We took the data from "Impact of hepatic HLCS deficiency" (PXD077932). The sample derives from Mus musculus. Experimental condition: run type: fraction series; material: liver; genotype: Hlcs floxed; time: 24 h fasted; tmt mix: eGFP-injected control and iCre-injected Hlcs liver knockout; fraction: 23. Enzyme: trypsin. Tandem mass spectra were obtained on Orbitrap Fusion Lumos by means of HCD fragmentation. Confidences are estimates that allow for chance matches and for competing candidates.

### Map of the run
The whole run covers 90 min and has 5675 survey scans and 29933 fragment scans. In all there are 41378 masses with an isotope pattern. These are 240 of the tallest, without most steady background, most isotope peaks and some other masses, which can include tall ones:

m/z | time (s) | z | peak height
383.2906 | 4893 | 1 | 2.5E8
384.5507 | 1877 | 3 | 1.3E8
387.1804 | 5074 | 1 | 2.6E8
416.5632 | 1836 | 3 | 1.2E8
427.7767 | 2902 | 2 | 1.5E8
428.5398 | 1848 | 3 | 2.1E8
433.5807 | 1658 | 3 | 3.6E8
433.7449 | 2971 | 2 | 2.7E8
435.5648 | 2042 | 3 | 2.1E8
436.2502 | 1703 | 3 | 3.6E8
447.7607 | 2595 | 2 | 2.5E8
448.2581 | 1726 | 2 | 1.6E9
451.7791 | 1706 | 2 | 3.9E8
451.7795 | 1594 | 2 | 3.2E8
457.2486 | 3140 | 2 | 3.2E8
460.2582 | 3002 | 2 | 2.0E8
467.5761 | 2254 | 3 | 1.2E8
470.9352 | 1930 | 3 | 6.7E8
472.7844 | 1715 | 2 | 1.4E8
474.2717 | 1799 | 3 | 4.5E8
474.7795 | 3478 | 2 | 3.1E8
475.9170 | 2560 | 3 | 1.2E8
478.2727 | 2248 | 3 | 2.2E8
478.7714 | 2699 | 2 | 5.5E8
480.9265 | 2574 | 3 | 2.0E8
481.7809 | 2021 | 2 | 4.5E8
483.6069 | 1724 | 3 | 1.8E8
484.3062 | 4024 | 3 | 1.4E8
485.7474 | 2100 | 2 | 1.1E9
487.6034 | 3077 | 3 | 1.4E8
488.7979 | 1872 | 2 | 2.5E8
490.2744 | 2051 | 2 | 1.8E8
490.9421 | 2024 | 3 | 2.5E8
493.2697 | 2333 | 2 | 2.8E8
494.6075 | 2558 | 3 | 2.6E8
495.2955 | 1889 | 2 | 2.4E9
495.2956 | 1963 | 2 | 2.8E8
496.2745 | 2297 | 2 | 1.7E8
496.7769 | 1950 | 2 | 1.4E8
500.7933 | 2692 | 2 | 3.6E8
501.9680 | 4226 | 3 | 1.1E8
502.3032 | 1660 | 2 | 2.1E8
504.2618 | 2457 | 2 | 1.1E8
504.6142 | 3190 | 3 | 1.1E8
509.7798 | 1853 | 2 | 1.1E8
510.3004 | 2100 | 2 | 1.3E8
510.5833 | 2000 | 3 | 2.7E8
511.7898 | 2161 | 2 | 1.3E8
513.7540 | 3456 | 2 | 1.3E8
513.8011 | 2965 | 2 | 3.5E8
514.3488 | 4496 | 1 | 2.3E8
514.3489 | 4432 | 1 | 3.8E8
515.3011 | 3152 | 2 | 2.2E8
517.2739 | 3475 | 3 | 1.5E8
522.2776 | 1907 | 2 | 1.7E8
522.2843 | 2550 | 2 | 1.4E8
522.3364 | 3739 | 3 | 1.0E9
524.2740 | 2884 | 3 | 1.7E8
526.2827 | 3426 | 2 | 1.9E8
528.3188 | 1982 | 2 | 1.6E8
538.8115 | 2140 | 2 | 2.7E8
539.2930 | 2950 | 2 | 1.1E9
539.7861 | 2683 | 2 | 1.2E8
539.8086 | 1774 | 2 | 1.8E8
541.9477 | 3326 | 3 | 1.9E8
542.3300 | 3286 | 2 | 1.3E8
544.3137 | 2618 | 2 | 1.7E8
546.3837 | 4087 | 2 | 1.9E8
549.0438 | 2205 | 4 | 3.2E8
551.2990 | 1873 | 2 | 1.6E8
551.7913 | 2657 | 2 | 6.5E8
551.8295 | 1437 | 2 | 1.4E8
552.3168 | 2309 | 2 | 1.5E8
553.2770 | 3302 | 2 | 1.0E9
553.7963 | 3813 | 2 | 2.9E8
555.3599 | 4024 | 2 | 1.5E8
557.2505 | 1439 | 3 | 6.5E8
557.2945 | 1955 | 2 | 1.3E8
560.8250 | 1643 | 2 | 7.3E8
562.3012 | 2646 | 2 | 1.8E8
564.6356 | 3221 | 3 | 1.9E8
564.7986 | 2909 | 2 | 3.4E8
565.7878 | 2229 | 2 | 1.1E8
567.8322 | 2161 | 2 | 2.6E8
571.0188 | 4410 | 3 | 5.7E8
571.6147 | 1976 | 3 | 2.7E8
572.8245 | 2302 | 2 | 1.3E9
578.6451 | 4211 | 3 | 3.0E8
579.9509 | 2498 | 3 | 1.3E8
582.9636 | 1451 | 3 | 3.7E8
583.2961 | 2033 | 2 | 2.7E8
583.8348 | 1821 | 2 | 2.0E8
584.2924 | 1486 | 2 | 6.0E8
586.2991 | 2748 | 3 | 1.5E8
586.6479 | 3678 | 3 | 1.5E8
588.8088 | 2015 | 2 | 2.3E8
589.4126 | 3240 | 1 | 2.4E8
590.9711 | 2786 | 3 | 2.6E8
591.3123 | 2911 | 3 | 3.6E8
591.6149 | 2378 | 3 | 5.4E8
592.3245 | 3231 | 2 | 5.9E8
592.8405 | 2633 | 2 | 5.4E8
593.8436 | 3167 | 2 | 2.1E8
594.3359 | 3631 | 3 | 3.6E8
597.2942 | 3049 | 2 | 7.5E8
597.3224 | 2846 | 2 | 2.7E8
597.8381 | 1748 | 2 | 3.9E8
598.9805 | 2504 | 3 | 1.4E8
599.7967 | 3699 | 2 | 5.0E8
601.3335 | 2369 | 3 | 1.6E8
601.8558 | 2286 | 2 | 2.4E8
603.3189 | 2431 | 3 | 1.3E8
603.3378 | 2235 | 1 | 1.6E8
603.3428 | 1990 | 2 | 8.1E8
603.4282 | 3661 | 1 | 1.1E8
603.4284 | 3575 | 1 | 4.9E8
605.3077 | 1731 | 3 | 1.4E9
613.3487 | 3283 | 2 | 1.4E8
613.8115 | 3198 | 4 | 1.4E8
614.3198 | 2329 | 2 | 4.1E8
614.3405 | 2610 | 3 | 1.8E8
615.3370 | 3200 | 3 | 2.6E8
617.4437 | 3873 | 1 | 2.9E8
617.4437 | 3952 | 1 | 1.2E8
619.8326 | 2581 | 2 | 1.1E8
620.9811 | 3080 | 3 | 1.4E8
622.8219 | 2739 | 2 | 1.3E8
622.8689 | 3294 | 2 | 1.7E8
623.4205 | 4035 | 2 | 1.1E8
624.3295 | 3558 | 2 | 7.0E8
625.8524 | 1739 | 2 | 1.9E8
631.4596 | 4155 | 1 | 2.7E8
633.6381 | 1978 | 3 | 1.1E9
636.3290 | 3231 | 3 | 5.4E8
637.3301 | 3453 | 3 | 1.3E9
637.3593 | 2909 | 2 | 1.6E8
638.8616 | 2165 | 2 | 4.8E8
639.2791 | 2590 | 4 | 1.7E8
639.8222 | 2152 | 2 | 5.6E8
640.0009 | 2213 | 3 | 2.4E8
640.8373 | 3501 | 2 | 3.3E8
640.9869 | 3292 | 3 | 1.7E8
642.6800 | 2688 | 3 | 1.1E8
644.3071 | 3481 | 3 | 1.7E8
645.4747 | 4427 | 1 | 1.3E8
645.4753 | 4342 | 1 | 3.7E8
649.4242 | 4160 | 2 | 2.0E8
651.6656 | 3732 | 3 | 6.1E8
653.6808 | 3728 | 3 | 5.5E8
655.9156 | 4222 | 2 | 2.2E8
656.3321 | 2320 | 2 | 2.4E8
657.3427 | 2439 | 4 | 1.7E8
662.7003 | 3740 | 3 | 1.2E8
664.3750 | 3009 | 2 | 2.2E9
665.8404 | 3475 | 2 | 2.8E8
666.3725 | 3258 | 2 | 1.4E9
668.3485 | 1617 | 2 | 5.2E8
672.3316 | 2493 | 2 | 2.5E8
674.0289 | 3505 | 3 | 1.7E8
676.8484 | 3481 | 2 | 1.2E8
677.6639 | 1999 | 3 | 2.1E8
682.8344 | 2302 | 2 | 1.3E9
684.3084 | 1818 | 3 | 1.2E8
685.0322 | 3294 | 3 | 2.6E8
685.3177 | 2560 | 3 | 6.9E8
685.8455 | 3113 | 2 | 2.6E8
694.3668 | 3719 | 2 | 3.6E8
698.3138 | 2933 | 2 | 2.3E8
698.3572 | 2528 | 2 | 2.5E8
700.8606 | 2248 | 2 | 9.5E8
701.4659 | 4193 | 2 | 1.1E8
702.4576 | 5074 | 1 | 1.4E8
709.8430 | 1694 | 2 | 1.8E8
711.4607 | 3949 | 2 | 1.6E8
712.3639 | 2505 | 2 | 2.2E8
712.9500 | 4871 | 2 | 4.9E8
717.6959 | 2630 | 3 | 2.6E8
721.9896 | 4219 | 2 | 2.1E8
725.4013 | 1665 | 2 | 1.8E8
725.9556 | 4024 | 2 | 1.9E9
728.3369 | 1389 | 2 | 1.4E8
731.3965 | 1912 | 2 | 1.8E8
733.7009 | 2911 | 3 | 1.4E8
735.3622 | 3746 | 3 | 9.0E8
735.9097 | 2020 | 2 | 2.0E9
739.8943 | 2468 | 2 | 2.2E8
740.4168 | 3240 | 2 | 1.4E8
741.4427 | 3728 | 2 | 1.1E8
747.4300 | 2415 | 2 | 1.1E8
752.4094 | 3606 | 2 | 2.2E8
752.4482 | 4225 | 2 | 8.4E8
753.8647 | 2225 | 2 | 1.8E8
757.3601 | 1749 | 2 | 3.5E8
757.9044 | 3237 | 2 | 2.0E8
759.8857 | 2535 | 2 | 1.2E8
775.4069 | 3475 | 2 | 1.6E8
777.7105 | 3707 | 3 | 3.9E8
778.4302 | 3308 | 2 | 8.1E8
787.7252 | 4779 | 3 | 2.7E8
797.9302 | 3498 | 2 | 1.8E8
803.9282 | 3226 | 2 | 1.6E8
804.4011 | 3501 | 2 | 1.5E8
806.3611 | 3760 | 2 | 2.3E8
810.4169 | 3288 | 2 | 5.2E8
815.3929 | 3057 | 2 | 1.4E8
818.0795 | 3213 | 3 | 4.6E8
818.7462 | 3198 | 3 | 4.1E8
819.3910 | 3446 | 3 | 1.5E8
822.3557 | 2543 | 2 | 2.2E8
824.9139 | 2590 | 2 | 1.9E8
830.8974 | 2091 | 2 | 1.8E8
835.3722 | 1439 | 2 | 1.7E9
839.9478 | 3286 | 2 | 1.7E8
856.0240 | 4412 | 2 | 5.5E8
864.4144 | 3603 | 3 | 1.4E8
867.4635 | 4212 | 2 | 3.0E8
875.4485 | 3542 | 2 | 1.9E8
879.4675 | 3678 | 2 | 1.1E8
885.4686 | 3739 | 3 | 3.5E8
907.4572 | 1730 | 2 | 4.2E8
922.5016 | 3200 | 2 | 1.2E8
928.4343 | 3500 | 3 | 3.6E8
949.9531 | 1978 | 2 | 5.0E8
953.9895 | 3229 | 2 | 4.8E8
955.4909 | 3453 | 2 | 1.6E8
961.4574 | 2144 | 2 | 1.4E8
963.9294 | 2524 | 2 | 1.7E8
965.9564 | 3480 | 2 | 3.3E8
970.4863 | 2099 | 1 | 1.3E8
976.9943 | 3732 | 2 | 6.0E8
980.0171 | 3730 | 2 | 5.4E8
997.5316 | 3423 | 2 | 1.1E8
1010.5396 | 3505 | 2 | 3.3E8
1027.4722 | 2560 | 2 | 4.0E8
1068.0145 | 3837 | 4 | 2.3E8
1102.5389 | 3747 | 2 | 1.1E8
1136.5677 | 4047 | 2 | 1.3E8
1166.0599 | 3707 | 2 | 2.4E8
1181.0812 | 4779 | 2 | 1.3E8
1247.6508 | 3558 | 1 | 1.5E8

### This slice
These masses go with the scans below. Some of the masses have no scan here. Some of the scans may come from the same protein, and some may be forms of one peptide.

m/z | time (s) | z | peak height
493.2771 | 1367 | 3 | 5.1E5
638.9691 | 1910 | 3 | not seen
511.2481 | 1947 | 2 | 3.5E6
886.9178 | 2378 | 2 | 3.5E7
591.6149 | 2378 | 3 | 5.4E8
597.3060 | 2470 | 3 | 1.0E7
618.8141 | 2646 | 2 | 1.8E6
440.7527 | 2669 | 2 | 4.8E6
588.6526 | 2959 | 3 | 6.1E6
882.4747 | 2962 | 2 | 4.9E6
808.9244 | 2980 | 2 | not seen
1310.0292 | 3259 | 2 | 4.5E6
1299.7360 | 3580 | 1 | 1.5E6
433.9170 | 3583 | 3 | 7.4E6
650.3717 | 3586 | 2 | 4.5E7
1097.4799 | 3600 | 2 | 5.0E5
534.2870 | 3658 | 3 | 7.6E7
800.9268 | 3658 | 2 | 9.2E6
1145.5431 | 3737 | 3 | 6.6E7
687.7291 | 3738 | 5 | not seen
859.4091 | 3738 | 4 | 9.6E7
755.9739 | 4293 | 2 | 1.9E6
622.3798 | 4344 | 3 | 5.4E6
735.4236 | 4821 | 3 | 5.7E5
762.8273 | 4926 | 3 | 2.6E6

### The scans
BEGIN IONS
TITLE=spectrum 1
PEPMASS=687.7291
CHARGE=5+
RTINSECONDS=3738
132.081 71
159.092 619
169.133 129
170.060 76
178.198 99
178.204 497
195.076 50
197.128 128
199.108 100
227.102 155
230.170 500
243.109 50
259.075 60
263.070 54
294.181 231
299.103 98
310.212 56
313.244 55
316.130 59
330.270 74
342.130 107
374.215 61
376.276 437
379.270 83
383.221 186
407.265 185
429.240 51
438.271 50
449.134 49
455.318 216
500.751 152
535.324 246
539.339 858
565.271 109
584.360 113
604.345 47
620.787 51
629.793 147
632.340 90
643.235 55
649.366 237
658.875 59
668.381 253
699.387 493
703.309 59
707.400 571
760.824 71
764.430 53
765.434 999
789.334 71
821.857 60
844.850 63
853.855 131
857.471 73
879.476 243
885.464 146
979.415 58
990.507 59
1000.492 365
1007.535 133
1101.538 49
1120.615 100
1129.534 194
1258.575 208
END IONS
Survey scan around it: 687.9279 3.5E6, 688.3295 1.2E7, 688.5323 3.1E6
Candidate sequences: {"K[TMT6plex]PEDWDEEM[Oxidation]DGEWEPPVIQNPEYK[TMT6plex]": "almost certain, 98%"}
Fragment assignments:
immonium W	159.092
int(PV-CO)	169.133
int(PV)	197.128
int(PE-CO)	199.108
int(PE)	227.102
cleaved tag	230.170
int(QN)	243.109
int(M[Oxidation]D)	263.070
int(PPV)	294.181
int(PVI)	310.212
int(EW)	316.130
a1	330.270
int(PED)	342.130
y4-H2O^2+	374.215
y1	376.276
y4^2+	383.221
int(PPVI)	407.265
int(PVIQ)	438.271
int(EM[Oxidation]DG)	449.134
b2	455.318
b6^2+	500.751
int(PPVIQ)	535.324
y2	539.339
b7^2+	565.271
b3	584.360
b8-H2O^2+	620.787
b8^2+	629.793
int(PEDWD)	643.235
int(PPVIQN)	649.366
y9^2+	658.875
y3	668.381
b4	699.387
b9^2+	703.309
y10^2+	707.400
b10^2+	760.824
y4	765.434
b11^2+	789.334
b12-H2O^2+	844.850
b12^2+	853.855
a5	857.471
y5	879.476
b5	885.464
y6-NH3	990.507
b6	1000.492
y6	1007.535
a7	1101.538
y7	1120.615
b7	1129.534
b8	1258.575

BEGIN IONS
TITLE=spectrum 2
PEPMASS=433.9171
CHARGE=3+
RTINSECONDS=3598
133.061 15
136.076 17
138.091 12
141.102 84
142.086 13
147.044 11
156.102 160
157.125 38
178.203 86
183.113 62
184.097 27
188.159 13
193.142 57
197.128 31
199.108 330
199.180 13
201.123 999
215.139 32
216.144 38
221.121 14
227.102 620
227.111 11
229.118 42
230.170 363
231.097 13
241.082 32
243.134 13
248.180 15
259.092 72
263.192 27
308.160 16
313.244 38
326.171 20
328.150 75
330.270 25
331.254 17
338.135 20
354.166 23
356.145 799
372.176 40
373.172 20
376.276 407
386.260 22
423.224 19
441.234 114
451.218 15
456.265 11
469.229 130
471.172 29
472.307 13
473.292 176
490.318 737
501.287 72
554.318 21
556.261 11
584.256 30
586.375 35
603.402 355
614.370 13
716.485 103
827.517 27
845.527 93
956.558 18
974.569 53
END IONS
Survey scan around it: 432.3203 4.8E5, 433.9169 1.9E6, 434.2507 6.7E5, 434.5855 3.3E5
Candidate sequences: {"DIPEEILNK[TMT6plex]": "almost certain, 99%"}
Fragment assignments:
int(PE-CO)	199.108
a2	201.123
int(EI-CO)	215.139
int(PE)	227.102
b2	229.118
cleaved tag	230.170
int(EE-CO)	231.097
int(EE-H2O)	241.082
int(EI)	243.134
int(EE)	259.092
b3-H2O	308.160
b3	326.171
int(PEE-H2O)	338.135
int(EEI-H2O)	354.166
int(PEE)	356.145
int(EEI)	372.176
y1	376.276
int(IPEE)	469.229
y2-H2O	472.307
y2-NH3	473.292
y2	490.318
a5	556.261
b5	584.256
y3-NH3	586.375
y3	603.402
y4	716.485
y5-H2O	827.517
y5	845.527
y6-H2O	956.558
y6	974.569

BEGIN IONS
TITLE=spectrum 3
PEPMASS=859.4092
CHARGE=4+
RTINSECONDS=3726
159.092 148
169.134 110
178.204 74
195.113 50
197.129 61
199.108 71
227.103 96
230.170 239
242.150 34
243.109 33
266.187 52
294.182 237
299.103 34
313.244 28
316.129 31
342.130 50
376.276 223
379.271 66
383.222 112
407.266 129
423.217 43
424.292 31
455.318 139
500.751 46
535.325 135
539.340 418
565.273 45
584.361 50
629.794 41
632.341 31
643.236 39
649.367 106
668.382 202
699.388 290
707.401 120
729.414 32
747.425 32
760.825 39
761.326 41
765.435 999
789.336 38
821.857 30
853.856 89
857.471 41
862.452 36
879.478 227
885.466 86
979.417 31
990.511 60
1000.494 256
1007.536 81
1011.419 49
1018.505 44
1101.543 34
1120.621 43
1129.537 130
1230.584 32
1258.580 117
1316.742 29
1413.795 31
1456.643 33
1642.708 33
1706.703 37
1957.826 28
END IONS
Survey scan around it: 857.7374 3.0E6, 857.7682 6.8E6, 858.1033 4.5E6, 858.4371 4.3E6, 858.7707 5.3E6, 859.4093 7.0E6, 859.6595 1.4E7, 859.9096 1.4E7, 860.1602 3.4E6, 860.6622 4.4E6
The same neutral mass as scan 1, at another charge and at about the same time. Recurring here: that scan's y2, y3, y4, y4^2+, y5, y6, y7 and y10^2+.
Candidate sequences: {"K[TMT6plex]PEDWDEEM[Oxidation]DGEWEPPVIQNPEYK[TMT6plex]": "highly likely, 95%"}
Fragment assignments:
immonium W	159.092
int(PV-CO)	169.134
int(PP)	195.113
int(PV)	197.129
int(PE-CO)	199.108
int(PE)	227.103
cleaved tag	230.170
int(IQ)	242.150
int(QN)	243.109
int(PPV)	294.182
int(EW)	316.129
int(PED)	342.130
y1	376.276
y4^2+	383.222
int(PPVI)	407.266
b2	455.318
b6^2+	500.751
int(PPVIQ)	535.325
y2	539.340
b7^2+	565.273
b3	584.361
b8^2+	629.794
int(PEDWD)	643.236
int(PPVIQN)	649.367
y3	668.382
b4	699.388
y10^2+	707.401
y4-H2O	747.425
b10^2+	760.825
b10^2+ isotope	761.326
y4	765.435
b11^2+	789.336
b12^2+	853.856
a5	857.471
y5-NH3	862.452
y5	879.478
b5	885.466
y6-NH3	990.511
b6	1000.494
y6	1007.536
b14^2+	1011.419
a7	1101.543
y7	1120.621
b7	1129.537
a8	1230.584
b8	1258.580
y9	1316.742
y10	1413.795
b10-CH4SO	1456.643
b12-CH4SO	1642.708
b12	1706.703
b14-CH4SO	1957.826

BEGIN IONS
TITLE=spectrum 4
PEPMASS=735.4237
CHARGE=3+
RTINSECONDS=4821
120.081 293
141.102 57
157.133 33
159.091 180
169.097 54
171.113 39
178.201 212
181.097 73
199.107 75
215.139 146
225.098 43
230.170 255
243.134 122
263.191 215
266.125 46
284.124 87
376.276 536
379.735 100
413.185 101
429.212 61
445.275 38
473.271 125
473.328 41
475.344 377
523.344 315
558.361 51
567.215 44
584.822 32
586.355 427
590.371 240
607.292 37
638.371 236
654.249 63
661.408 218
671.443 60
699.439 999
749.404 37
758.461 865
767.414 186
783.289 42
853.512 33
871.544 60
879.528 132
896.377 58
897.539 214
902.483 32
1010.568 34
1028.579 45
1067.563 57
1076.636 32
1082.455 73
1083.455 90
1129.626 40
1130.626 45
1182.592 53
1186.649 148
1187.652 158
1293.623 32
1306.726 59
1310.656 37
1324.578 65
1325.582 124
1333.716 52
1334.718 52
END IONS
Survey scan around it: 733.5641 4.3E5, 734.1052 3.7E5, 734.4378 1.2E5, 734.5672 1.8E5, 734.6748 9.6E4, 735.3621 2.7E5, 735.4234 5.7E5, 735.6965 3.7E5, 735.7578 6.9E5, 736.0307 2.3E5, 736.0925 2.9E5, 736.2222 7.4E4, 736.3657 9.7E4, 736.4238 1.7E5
Candidate sequences: {"[TMT6plex]-GWLLPTMTGFLPADVK[TMT6plex]": "almost certain, 99%"}
Fragment assignments:
immonium F	120.081
int(PA-CO)	141.102
immonium W	159.091
int(PA)	169.097
int(PT-CO)	171.113
int(PT-H2O)	181.097
int(PT)	199.107
cleaved tag	230.170
int(PAD)	284.124
y1	376.276
y5^2+	379.735
a2	445.275
b2	473.271
y2	475.344
a3	558.361
b3	586.355
y3	590.371
y4	661.408
a4	671.443
b4	699.439
y5	758.461
y6	871.544
b6-H2O	879.528
b6	897.539
b7-H2O	1010.568
b7	1028.579
b8	1129.626
b8 isotope	1130.626
b9	1186.649
b9 isotope	1187.652
b10	1333.716
b10 isotope	1334.718

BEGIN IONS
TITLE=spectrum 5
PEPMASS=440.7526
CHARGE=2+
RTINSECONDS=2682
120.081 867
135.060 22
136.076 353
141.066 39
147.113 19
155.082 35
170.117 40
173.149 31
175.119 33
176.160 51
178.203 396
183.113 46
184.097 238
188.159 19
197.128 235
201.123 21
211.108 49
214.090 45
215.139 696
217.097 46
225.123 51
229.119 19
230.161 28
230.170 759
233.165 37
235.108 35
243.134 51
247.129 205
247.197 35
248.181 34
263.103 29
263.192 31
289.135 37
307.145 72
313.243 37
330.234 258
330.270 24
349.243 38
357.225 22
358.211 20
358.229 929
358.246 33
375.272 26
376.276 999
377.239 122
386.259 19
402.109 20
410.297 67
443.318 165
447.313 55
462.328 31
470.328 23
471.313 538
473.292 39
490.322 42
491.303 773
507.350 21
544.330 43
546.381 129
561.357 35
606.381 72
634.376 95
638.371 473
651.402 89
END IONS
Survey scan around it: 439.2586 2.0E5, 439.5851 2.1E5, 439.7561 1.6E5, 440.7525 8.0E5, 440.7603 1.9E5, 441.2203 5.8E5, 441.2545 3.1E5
Candidate sequences: unidentified

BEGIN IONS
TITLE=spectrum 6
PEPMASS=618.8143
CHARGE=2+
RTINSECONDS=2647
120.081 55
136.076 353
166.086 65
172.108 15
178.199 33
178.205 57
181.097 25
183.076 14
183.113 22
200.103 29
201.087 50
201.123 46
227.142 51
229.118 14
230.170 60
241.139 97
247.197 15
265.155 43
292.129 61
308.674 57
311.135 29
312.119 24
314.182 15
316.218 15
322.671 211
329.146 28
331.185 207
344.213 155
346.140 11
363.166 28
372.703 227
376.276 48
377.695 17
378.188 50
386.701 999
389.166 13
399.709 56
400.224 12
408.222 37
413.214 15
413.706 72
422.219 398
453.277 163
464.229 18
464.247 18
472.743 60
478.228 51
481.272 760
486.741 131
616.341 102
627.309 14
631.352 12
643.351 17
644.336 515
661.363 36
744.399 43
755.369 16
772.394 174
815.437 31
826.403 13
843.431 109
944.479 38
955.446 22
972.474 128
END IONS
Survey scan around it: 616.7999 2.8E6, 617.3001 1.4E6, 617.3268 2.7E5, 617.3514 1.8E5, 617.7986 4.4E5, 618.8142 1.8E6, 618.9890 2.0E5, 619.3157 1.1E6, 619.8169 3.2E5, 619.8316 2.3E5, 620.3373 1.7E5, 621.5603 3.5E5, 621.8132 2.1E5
Candidate sequences: {"[TMT6plex]-NHYQAEVF": "almost certain, 99%"}
Fragment assignments:
immonium F	120.081
immonium Y	136.076
y1	166.086
int(QA-CO)	172.108
int(AE-H2O)	183.076
int(QA)	200.103
int(AE)	201.087
int(EV-CO)	201.123
int(EV)	229.118
cleaved tag	230.170
y2	265.155
int(YQ)	292.129
int(QAE-H2O)	311.135
a1	316.218
int(QAE)	329.146
b1	344.213
int(YQA)	363.166
b4-H2O^2+	377.695
b4-NH3^2+	378.188
b4^2+	386.701
b5-H2O^2+	413.214
b5-NH3^2+	413.706
b5^2+	422.219
a2	453.277
b2-NH3	464.247
b6-NH3^2+	478.228
b2	481.272
b6^2+	486.741
a3	616.341
b3-NH3	627.309
b3	644.336
a4	744.399
b4-NH3	755.369
b4	772.394
a5	815.437
b5-NH3	826.403
b5	843.431
a6	944.479
b6-NH3	955.446
b6	972.474

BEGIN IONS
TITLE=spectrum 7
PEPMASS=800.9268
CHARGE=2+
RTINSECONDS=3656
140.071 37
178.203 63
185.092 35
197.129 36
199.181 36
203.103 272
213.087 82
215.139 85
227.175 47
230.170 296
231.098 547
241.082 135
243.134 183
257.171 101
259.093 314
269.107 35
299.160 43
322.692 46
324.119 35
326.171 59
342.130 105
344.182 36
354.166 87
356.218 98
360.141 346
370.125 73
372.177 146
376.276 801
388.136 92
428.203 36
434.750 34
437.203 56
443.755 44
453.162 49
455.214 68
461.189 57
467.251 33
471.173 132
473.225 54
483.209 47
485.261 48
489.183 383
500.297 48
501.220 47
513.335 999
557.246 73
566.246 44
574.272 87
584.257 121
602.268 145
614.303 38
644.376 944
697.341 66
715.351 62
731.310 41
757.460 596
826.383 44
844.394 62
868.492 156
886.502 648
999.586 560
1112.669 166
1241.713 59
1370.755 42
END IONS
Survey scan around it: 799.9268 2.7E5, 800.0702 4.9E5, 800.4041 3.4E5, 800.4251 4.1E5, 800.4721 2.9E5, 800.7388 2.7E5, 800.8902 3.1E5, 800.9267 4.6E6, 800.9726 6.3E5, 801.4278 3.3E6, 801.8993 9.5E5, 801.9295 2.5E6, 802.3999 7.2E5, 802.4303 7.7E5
Candidate sequences: {"TEEELLEIMHK[TMT6plex]": "almost certain, 99%"}
Fragment assignments:
int(LL-CO)	199.181
a2	203.103
b2-H2O	213.087
int(EL-CO)	215.139
int(LL)	227.175
cleaved tag	230.170
b2	231.098
int(EE-H2O)	241.082
int(EL)	243.134
int(EE)	259.093
int(MH)	269.107
b3-H2O	342.130
int(EEL-H2O)	354.166
int(ELL)	356.218
b3	360.141
int(EEE-H2O)	370.125
int(EEL)	372.177
y1	376.276
int(EEE)	388.136
y5-H2O^2+	434.750
y5^2+	443.755
a4	461.189
b4-H2O	471.173
int(EELL)	485.261
b4	489.183
y6^2+	500.297
int(EEEL)	501.220
y2	513.335
a5	574.272
b5-H2O	584.257
b5	602.268
y3	644.376
b6-H2O	697.341
b6	715.351
y4	757.460
b7-H2O	826.383
b7	844.394
y5-H2O	868.492
y5	886.502
y6	999.586
y7	1112.669
y8	1241.713
y9	1370.755

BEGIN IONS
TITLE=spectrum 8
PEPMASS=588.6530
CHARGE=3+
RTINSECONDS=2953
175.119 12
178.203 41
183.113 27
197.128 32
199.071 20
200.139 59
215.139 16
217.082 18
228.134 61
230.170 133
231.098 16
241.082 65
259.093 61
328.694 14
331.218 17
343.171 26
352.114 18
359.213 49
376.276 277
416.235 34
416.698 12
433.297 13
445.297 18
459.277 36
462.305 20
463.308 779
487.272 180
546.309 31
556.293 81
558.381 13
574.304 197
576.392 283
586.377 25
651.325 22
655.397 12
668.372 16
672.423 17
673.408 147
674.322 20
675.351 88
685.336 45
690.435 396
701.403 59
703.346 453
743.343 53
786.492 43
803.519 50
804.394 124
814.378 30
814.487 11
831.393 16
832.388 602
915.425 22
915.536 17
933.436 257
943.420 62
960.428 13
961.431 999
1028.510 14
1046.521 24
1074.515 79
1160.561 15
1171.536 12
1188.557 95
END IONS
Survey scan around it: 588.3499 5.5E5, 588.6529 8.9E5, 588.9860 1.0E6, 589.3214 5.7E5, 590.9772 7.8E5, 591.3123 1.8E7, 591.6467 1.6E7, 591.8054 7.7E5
Candidate sequences: {"[TMT6plex]-EGASEEEINLSK[TMT6plex]": "almost certain, 99%"}
Fragment assignments:
int(SE-H2O)	199.071
int(IN-CO)	200.139
int(SE)	217.082
int(IN)	228.134
cleaved tag	230.170
int(EE-CO)	231.098
int(EE-H2O)	241.082
int(EE)	259.093
a1	331.218
b1	359.213
y1	376.276
b2	416.235
y2-H2O	445.297
a3	459.277
y2	463.308
b3	487.272
a4	546.309
b4-H2O	556.293
y3-H2O	558.381
b4	574.304
y3	576.392
y4-H2O	672.423
y4-NH3	673.408
a5	675.351
b5-H2O	685.336
y4	690.435
b5	703.346
y5-NH3	786.492
y5	803.519
a6	804.394
b6-H2O	814.378
b6	832.388
y6-NH3	915.536
a7	933.436
b7-H2O	943.420
b7	961.431
a8	1046.521
b8	1074.515
a9	1160.561
b9-NH3	1171.536
b9	1188.557

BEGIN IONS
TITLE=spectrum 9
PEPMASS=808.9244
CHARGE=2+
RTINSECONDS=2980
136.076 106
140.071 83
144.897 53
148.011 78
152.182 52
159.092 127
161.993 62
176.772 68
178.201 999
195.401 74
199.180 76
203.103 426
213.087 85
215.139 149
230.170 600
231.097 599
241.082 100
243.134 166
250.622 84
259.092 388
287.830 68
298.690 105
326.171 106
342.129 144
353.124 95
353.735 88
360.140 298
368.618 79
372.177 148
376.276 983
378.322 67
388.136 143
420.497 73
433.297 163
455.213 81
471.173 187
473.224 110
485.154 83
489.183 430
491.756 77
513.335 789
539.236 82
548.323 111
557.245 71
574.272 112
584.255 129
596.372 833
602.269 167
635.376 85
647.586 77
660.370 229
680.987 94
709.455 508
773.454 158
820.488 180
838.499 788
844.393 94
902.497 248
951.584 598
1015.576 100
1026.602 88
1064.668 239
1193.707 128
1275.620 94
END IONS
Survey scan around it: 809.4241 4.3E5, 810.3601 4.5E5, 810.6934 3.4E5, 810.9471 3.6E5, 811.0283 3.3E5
Relative to scan 7, this peptide measures about 16.00 Da heavier. Shared peaks include that scan's b2, b3, b4, b5, b7, y1 and y2. Moved by the same mass: scan 7's y3 to 660.370, y4 to 773.454, y5 to 902.497, y6 to 1015.576.
Candidate sequences: {"TEEELLEIM[Oxidation]HK[TMT6plex]": "almost certain, 99%"}
Fragment assignments:
a2	203.103
b2-H2O	213.087
cleaved tag	230.170
b2	231.097
b3-H2O	342.129
b3	360.140
int(EEL)	372.177
y1	376.276
int(EEE)	388.136
b4-H2O	471.173
b4	489.183
y2	513.335
a5	574.272
b5-H2O	584.255
y3-CH4SO	596.372
b5	602.269
y3	660.370
y4-CH4SO	709.455
y4	773.454
y5-CH4SO	838.499
b7	844.393
y5	902.497
y6-CH4SO	951.584
y6	1015.576
y7-CH4SO	1064.668
y8-CH4SO	1193.707

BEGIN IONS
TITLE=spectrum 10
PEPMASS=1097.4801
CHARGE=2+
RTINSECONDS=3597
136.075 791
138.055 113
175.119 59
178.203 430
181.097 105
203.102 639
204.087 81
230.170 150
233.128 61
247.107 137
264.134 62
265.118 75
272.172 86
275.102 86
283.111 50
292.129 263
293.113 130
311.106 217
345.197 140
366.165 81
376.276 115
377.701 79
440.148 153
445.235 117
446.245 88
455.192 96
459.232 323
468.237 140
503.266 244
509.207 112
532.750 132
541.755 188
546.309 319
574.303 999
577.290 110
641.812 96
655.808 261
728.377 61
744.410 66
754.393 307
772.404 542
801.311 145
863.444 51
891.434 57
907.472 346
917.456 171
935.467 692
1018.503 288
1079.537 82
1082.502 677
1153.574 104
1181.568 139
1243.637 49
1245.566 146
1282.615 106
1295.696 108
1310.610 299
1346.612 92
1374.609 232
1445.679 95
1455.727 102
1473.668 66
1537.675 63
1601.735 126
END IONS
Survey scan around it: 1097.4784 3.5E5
Candidate sequences: {"[TMT6plex]-DTGAPTYM[Oxidation]YEYQYYPS": "almost certain, 99%"}
Fragment assignments:
immonium Y	136.075
y2	203.102
cleaved tag	230.170
int(TY-H2O)	247.107
int(YQ-CO)	264.134
int(TY)	265.118
int(YE-H2O)	275.102
int(YM[Oxidation]-CO)	283.111
int(YQ)	292.129
int(YE)	293.113
int(YM[Oxidation])	311.106
b1	345.197
y3	366.165
int(M[Oxidation]YE)	440.148
b2	446.245
int(YQY)	455.192
b3	503.266
int(PTYM[Oxidation])	509.207
a4	546.309
b4	574.303
a6	744.410
b6-H2O	754.393
b6	772.404
int(PTYM[Oxidation]YE)	801.311
a7	907.472
b7-H2O	917.456
b7	935.467
b8-CH4SO	1018.503
b8	1082.502
b9-CH4SO	1181.568
b9	1245.566
b10-CH4SO	1310.610
a10	1346.612
b10	1374.609
b11-CH4SO	1473.668
b11	1537.675
b12-CH4SO	1601.735

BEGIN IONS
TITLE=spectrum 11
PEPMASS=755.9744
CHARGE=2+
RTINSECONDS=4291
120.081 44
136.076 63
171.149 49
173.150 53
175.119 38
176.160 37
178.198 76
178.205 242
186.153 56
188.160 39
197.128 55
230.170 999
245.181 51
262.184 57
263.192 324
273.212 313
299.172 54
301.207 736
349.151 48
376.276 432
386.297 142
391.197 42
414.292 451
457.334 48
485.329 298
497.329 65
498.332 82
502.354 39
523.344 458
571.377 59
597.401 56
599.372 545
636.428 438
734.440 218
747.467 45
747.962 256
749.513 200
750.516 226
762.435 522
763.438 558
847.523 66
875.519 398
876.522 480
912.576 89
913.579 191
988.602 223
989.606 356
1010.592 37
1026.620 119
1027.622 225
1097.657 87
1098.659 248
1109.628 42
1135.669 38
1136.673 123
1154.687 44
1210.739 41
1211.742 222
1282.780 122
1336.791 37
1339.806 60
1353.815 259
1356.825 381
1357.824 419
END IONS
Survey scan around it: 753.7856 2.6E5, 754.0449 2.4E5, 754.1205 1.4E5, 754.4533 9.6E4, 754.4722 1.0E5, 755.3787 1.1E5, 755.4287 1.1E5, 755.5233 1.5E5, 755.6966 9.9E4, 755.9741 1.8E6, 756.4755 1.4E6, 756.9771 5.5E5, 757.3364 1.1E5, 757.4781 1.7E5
Candidate sequences: {"[TMT6plex]-ALANYILFK[TMT6plex]": "almost certain, 99%"}
Fragment assignments:
immonium F	120.081
immonium Y	136.076
cleaved tag	230.170
a1	273.212
int(LAN)	299.172
b1	301.207
int(ANY)	349.151
y1	376.276
a2	386.297
int(NYI)	391.197
b2	414.292
a3	457.334
b3	485.329
y2	523.344
a4	571.377
b4	599.372
y3	636.428
a5	734.440
parent-NH3^2+	747.467
y4	749.513
b5	762.435
a6	847.523
b6	875.519
y5	912.576
b7	988.602
y6	1026.620
y7	1097.657
b8	1135.669
y8	1210.739

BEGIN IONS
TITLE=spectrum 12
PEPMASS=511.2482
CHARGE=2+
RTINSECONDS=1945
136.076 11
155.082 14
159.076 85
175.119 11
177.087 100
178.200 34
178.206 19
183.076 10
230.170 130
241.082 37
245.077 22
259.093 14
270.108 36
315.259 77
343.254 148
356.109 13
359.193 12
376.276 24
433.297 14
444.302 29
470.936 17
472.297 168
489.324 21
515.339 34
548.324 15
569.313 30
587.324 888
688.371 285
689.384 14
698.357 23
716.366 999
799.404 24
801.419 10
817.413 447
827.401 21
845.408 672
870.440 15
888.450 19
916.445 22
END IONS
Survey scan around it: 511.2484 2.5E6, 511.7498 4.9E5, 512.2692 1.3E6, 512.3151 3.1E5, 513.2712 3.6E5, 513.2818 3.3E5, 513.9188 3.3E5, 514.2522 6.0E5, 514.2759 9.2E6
Candidate sequences: {"[TMT6plex]-IEDEEAS": "almost certain, 99%"}
Fragment assignments:
y2-H2O	159.076
y2	177.087
cleaved tag	230.170
int(EE-H2O)	241.082
int(ED)	245.077
int(EE)	259.093
a1	315.259
b1	343.254
a2	444.302
b2	472.297
b3-H2O	569.313
b3	587.324
a4	688.371
b4-H2O	698.357
b4	716.366
a5	817.413
b5-H2O	827.401
b5	845.408
a6	888.450
b6	916.445

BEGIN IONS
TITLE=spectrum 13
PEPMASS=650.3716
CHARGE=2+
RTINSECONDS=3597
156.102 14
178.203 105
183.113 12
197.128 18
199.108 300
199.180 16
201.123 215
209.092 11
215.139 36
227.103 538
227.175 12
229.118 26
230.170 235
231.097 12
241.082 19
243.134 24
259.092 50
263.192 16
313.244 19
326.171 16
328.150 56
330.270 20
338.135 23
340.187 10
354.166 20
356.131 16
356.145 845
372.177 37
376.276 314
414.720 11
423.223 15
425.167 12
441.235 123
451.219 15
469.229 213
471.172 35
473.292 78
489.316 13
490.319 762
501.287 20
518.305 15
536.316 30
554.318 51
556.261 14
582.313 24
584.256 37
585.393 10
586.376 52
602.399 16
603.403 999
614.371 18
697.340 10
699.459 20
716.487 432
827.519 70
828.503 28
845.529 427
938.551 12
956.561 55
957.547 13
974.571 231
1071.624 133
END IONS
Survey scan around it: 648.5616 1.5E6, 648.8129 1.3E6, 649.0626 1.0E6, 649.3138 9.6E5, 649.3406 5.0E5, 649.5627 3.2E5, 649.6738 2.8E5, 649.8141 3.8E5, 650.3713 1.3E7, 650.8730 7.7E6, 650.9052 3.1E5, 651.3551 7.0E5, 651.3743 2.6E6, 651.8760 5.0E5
Same neutral mass as scan 2, in a different charge state and at about the same time. Shared peaks include scan 2's b3, b5, y1, y2, y3, y4, y5 and y6.
Candidate sequences: {"DIPEEILNK[TMT6plex]": "almost certain, 99%"}
Fragment assignments:
int(PE-CO)	199.108
int(IL-CO)	199.180
a2	201.123
int(PE-H2O)	209.092
int(EI-CO)	215.139
int(PE)	227.103
int(IL)	227.175
b2	229.118
cleaved tag	230.170
int(EE-CO)	231.097
int(EE-H2O)	241.082
int(EI)	243.134
int(EE)	259.092
b3	326.171
int(PEE-H2O)	338.135
int(IPE)	340.187
int(EEI-H2O)	354.166
int(PEE)	356.145
int(EEI)	372.177
y1	376.276
int(IPEE)	469.229
y2-NH3	473.292
y2	490.319
y7^2+	536.316
a5	556.261
int(PEEIL)	582.313
b5	584.256
y3-H2O	585.393
y3-NH3	586.376
y3	603.403
b6	697.340
y4-NH3	699.459
y4	716.487
y5-H2O	827.519
y5-NH3	828.503
y5	845.529
y6-H2O	956.561
y6-NH3	957.547
y6	974.571
y7	1071.624

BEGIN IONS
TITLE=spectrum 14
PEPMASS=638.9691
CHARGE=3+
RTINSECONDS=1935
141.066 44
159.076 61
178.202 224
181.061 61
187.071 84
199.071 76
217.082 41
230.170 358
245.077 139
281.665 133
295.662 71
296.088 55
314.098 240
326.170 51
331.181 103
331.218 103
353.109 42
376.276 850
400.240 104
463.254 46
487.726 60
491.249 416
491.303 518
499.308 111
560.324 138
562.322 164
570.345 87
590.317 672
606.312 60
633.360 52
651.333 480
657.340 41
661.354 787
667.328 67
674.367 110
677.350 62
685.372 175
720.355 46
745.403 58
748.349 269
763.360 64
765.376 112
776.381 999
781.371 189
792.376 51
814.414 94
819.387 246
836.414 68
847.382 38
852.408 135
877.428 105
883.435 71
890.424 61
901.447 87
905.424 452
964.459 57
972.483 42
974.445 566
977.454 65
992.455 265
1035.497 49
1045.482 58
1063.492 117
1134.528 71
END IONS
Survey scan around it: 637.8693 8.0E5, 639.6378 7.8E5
Candidate sequences: no confident match

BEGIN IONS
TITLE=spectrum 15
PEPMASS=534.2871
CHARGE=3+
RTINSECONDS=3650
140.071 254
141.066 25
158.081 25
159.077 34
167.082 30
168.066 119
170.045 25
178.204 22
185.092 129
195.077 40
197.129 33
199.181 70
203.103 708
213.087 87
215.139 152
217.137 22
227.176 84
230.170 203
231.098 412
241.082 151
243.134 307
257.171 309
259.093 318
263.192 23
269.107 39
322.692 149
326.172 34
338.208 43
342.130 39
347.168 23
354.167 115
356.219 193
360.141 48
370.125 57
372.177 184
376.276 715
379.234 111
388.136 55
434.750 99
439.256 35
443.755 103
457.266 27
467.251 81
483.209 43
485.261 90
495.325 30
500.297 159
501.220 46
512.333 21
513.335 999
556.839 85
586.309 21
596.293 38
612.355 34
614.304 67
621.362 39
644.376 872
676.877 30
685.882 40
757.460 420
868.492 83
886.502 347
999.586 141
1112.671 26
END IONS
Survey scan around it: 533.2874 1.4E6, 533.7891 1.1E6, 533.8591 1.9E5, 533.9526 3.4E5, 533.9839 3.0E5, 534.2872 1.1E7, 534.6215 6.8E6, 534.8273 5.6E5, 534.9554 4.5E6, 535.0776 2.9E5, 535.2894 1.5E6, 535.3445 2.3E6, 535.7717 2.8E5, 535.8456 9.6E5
The same neutral mass as scan 7, in a different charge state and at about the same time. The peaks in common include that scan's y2, y3, y4, y5, y5^2+, y6, y6^2+ and y7.
Candidate sequences: {"TEEELLEIMHK[TMT6plex]": "almost certain, 99%"}
Fragment assignments:
int(LL-CO)	199.181
a2	203.103
b2-H2O	213.087
int(EL-CO)	215.139
int(LL)	227.176
cleaved tag	230.170
b2	231.098
int(EE-H2O)	241.082
int(EL)	243.134
y2^2+	257.171
int(EE)	259.093
int(MH)	269.107
y3^2+	322.692
int(ELL-H2O)	338.208
b3-H2O	342.130
int(EEL-H2O)	354.167
int(ELL)	356.219
b3	360.141
int(EEE-H2O)	370.125
int(EEL)	372.177
y1	376.276
y4^2+	379.234
int(EEE)	388.136
y5-H2O^2+	434.750
y5^2+	443.755
int(EELL)	485.261
y2-H2O	495.325
y6^2+	500.297
int(EEEL)	501.220
y2	513.335
y7^2+	556.839
y8-H2O^2+	612.355
y8^2+	621.362
y3	644.376
y9-H2O^2+	676.877
y9^2+	685.882
y4	757.460
y5-H2O	868.492
y5	886.502
y6	999.586
y7	1112.671

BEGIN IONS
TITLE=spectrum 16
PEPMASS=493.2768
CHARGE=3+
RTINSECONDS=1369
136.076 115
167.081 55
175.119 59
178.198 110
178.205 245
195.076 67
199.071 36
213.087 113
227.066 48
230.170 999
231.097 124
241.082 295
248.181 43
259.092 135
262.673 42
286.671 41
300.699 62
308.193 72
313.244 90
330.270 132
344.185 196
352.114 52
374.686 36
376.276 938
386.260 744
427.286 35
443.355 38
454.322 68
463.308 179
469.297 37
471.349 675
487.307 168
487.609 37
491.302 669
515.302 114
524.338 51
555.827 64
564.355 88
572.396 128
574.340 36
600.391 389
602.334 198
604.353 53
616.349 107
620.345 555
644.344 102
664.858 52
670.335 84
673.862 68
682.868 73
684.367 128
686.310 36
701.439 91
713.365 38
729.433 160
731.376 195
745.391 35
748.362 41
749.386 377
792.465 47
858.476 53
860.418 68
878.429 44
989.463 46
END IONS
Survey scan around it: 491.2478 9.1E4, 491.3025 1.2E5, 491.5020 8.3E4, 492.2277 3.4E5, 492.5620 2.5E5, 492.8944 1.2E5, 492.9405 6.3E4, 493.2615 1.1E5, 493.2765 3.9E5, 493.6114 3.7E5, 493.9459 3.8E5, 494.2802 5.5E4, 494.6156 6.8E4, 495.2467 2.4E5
Candidate sequences: {"LK[TMT6plex]EEEEDK[TMT6plex]": "almost certain, 99%"}
Fragment assignments:
cleaved tag	230.170
int(EE-CO)	231.097
int(EE-H2O)	241.082
int(EE)	259.092
b3^2+	300.699
y1	376.276
a2	443.355
b2-NH3	454.322
int(K[TMT6plex]E-H2O)	469.297
b2	471.349
int(K[TMT6plex]E)	487.307
y2	491.302
a3	572.396
b3	600.391
y3-H2O	602.334
int(K[TMT6plex]EE)	616.349
y3	620.345
y7-H2O^2+	673.862
y7^2+	682.868
a4	701.439
b4	729.433
y4-H2O	731.376
int(K[TMT6plex]EEE)	745.391
y4	749.386
b5	858.476
y5-H2O	860.418
y5	878.429
y6-H2O	989.463

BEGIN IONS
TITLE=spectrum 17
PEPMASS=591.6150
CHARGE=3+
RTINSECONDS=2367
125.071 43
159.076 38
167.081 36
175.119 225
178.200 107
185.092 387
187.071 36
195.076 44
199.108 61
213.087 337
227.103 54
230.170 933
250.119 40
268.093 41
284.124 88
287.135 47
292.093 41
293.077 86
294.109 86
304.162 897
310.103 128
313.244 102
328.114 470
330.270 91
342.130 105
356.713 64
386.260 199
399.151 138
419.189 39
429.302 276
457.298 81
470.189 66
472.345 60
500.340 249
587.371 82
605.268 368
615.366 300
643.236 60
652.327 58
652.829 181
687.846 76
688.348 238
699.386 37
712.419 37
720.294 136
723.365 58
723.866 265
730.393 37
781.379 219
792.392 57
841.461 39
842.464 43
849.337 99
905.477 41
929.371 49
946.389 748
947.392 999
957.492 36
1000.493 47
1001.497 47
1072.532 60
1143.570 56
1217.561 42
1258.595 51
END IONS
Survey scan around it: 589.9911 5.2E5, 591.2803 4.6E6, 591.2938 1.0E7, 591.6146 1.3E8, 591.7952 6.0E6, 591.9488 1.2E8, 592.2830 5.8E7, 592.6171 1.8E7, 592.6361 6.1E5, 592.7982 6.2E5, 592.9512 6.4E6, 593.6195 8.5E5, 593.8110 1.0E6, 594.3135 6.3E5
Candidate sequences: {"DPDAAK[TMT6plex]PEDWDER": "almost certain, 99%"}
Fragment assignments:
int(DA-CO)	159.076
y1	175.119
a2	185.092
int(DA)	187.071
b2-H2O	195.076
int(PE-CO)	199.108
b2	213.087
int(PE)	227.103
cleaved tag	230.170
int(PDA)	284.124
y2-NH3	287.135
y2	304.162
b3-H2O	310.103
b3	328.114
int(PED)	342.130
b4	399.151
y3	419.189
int(AK[TMT6plex])	429.302
b5	470.189
int(AAK[TMT6plex])	500.340
y4	605.268
int(DAAK[TMT6plex])	615.366
int(PEDWD)	643.236
y8^2+	652.327
y9^2+	687.846
int(K[TMT6plex]PED)	699.386
int(PDAAK[TMT6plex])	712.419
y5	720.294
y10^2+	723.365
y6	849.337
y7-NH3	929.371
y7	946.389

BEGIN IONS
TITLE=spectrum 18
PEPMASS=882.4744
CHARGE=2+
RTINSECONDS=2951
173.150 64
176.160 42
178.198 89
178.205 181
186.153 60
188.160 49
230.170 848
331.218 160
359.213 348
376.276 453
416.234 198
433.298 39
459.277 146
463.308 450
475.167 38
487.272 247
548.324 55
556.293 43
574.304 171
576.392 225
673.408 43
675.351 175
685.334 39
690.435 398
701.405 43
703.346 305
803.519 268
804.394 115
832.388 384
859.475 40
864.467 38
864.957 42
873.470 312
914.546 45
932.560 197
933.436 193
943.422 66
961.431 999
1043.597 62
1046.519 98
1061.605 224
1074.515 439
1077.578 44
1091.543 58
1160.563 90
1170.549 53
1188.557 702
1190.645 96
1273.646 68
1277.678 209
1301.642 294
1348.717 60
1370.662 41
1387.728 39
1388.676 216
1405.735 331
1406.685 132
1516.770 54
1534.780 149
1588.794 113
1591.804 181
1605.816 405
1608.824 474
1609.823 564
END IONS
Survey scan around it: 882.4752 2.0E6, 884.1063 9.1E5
Same neutral mass as scan 8, at another charge and at about the same time. The peaks in common include that scan's b7, b8, b9, y1, y2, y3, y4 and y5.
Candidate sequences: {"[TMT6plex]-EGASEEEINLSK[TMT6plex]": "almost certain, 99%"}
Fragment assignments:
cleaved tag	230.170
a1	331.218
b1	359.213
y1	376.276
b2	416.234
a3	459.277
y2	463.308
int(SEEE)	475.167
b3	487.272
b4-H2O	556.293
b4	574.304
y3	576.392
y4-NH3	673.408
a5	675.351
b5-H2O	685.334
y4	690.435
b5	703.346
y5	803.519
a6	804.394
b6	832.388
parent-H2O^2+	873.470
y6-H2O	914.546
y6	932.560
a7	933.436
b7-H2O	943.422
b7	961.431
y7-H2O	1043.597
a8	1046.519
y7	1061.605
b8	1074.515
a9	1160.563
b9-H2O	1170.549
b9	1188.557
y8	1190.645
a10	1273.646
y9	1277.678
b10	1301.642
y10	1348.717
b11-H2O	1370.662
y11-H2O	1387.728
b11	1388.676
y11	1405.735

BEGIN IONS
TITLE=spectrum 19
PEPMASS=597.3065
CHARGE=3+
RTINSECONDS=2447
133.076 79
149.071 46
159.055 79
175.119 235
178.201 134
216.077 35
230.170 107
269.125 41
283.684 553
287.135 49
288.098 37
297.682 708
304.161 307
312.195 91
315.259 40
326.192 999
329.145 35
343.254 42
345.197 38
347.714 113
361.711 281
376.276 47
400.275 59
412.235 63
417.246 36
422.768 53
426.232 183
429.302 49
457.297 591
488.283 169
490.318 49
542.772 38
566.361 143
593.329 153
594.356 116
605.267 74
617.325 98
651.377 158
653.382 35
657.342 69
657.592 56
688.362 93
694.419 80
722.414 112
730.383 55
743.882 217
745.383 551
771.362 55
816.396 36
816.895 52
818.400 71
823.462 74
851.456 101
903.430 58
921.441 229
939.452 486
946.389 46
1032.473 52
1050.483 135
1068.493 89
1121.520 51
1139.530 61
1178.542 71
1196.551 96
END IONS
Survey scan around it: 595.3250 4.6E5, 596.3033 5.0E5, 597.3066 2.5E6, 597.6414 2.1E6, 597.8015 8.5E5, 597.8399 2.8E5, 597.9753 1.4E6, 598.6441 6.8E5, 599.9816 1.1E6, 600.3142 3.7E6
Candidate sequences: {"[TMT6plex]-DAAK[TMT6plex]PEDWDER": "less likely, 30%"}
Fragment assignments:
y1	175.119
cleaved tag	230.170
y2-NH3	287.135
y2	304.161
b1	345.197
b4^2+	422.768
b7^2+	593.329
y4	605.267
b9^2+	743.882
y7	946.389

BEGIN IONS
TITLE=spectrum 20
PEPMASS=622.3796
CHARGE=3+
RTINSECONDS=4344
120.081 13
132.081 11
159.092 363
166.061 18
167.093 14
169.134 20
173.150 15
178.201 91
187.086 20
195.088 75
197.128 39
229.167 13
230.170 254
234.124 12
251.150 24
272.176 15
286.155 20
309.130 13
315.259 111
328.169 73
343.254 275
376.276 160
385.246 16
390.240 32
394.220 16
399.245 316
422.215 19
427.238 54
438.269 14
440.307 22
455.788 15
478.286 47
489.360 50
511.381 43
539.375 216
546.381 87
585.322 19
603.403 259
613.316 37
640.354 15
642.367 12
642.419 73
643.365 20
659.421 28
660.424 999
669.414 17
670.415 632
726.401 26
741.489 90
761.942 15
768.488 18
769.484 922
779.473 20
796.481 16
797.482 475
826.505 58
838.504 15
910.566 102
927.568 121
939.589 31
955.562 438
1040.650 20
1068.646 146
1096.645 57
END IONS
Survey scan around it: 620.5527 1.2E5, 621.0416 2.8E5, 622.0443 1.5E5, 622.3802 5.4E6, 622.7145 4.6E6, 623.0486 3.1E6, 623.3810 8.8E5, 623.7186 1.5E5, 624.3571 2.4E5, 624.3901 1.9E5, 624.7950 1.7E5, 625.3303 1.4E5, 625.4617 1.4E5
Candidate sequences: {"[TMT6plex]-LPVMVWIHGGGLK[TMT6plex]": "almost certain, 99%"}
Fragment assignments:
immonium W	159.092
int(HG-CO)	167.093
int(PV-CO)	169.134
int(HG)	195.088
int(PV)	197.128
cleaved tag	230.170
int(IH)	251.150
int(VW)	286.155
int(HGGG)	309.130
a1	315.259
int(PVM)	328.169
b1	343.254
y1	376.276
y6^2+	399.245
int(PVMV)	427.238
b2	440.307
y7^2+	455.788
y2	489.360
a3	511.381
b3	539.375
y3	546.381
y4	603.403
int(PVMVW)	613.316
a4	642.419
y5	660.424
b4	670.415
int(PVMVWI)	726.401
a5	741.489
y12^2+	761.942
b5	769.484
y6	797.482
y7	910.566
a6	927.568
b6	955.562
a7	1040.650
b7	1068.646
y8	1096.645

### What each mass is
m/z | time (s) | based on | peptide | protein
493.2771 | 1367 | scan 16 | LK[TMT6plex]EEEEDK[TMT6plex] | Calr
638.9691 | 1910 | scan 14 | unknown | -
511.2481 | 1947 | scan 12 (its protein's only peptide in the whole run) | [TMT6plex]-IEDEEAS | Pcna (rests on one peptide)
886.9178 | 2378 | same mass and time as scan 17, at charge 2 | DPDAAK[TMT6plex]PEDWDER | Calr
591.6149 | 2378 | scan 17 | DPDAAK[TMT6plex]PEDWDER | Calr
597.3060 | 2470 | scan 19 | [TMT6plex]-DAAK[TMT6plex]PEDWDER (only a guess) | Calr, if the peptide is right
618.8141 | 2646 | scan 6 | [TMT6plex]-NHYQAEVF | Serpina1d (or a close relative)
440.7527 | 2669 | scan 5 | unknown | -
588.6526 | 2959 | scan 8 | [TMT6plex]-EGASEEEINLSK[TMT6plex] | Ces1f (or a close relative)
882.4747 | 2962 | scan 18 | [TMT6plex]-EGASEEEINLSK[TMT6plex] | Ces1f (or a close relative)
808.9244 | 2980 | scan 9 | TEEELLEIM[Oxidation]HK[TMT6plex] | Ces1f
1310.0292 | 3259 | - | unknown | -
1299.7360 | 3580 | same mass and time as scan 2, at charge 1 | DIPEEILNK[TMT6plex] | Sult1d1
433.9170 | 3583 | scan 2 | DIPEEILNK[TMT6plex] | Sult1d1
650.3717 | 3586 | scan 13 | DIPEEILNK[TMT6plex] | Sult1d1
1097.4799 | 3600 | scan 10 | [TMT6plex]-DTGAPTYM[Oxidation]YEYQYYPS | Ces1f
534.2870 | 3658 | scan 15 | TEEELLEIMHK[TMT6plex] | Ces1f
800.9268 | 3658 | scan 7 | TEEELLEIMHK[TMT6plex] | Ces1f
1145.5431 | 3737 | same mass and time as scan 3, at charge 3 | K[TMT6plex]PEDWDEEM[Oxidation]DGEWEPPVIQNPEYK[TMT6plex] | Calr
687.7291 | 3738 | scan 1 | K[TMT6plex]PEDWDEEM[Oxidation]DGEWEPPVIQNPEYK[TMT6plex] | Calr
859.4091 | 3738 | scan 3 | K[TMT6plex]PEDWDEEM[Oxidation]DGEWEPPVIQNPEYK[TMT6plex] | Calr
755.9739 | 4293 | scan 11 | [TMT6plex]-ALANYILFK[TMT6plex] | Serpina1d (or a close relative)
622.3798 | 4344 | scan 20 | [TMT6plex]-LPVMVWIHGGGLK[TMT6plex] | Ces1f
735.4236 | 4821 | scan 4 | [TMT6plex]-GWLLPTMTGFLPADVK[TMT6plex] | Ces1f
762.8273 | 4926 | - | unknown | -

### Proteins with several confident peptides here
- Scans 1, 3, 16 and 17: 3 peptides of Calreticulin (Calr, P14211). These scans cover residues 210-222, 249-272 and 367-374 of its 416 residues. Scan 19 may belong here too.
- Scans 4, 7, 8, 9, 10, 15, 18 and 20: 5 peptides of Carboxylesterase 1F (Ces1f, Q91WU0). These scans cover residues 133-145, 289-299, 355-370, 437-452 and 481-492 of its 561 residues. 1 of the peptides could also come from a close relative.
- Scans 6 and 11: 2 peptides of Alpha-1-antitrypsin 1-4 (Serpina1d, Q00897). These scans cover residues 154-161 and 201-209 of its 413 residues. Each could also come from a close relative.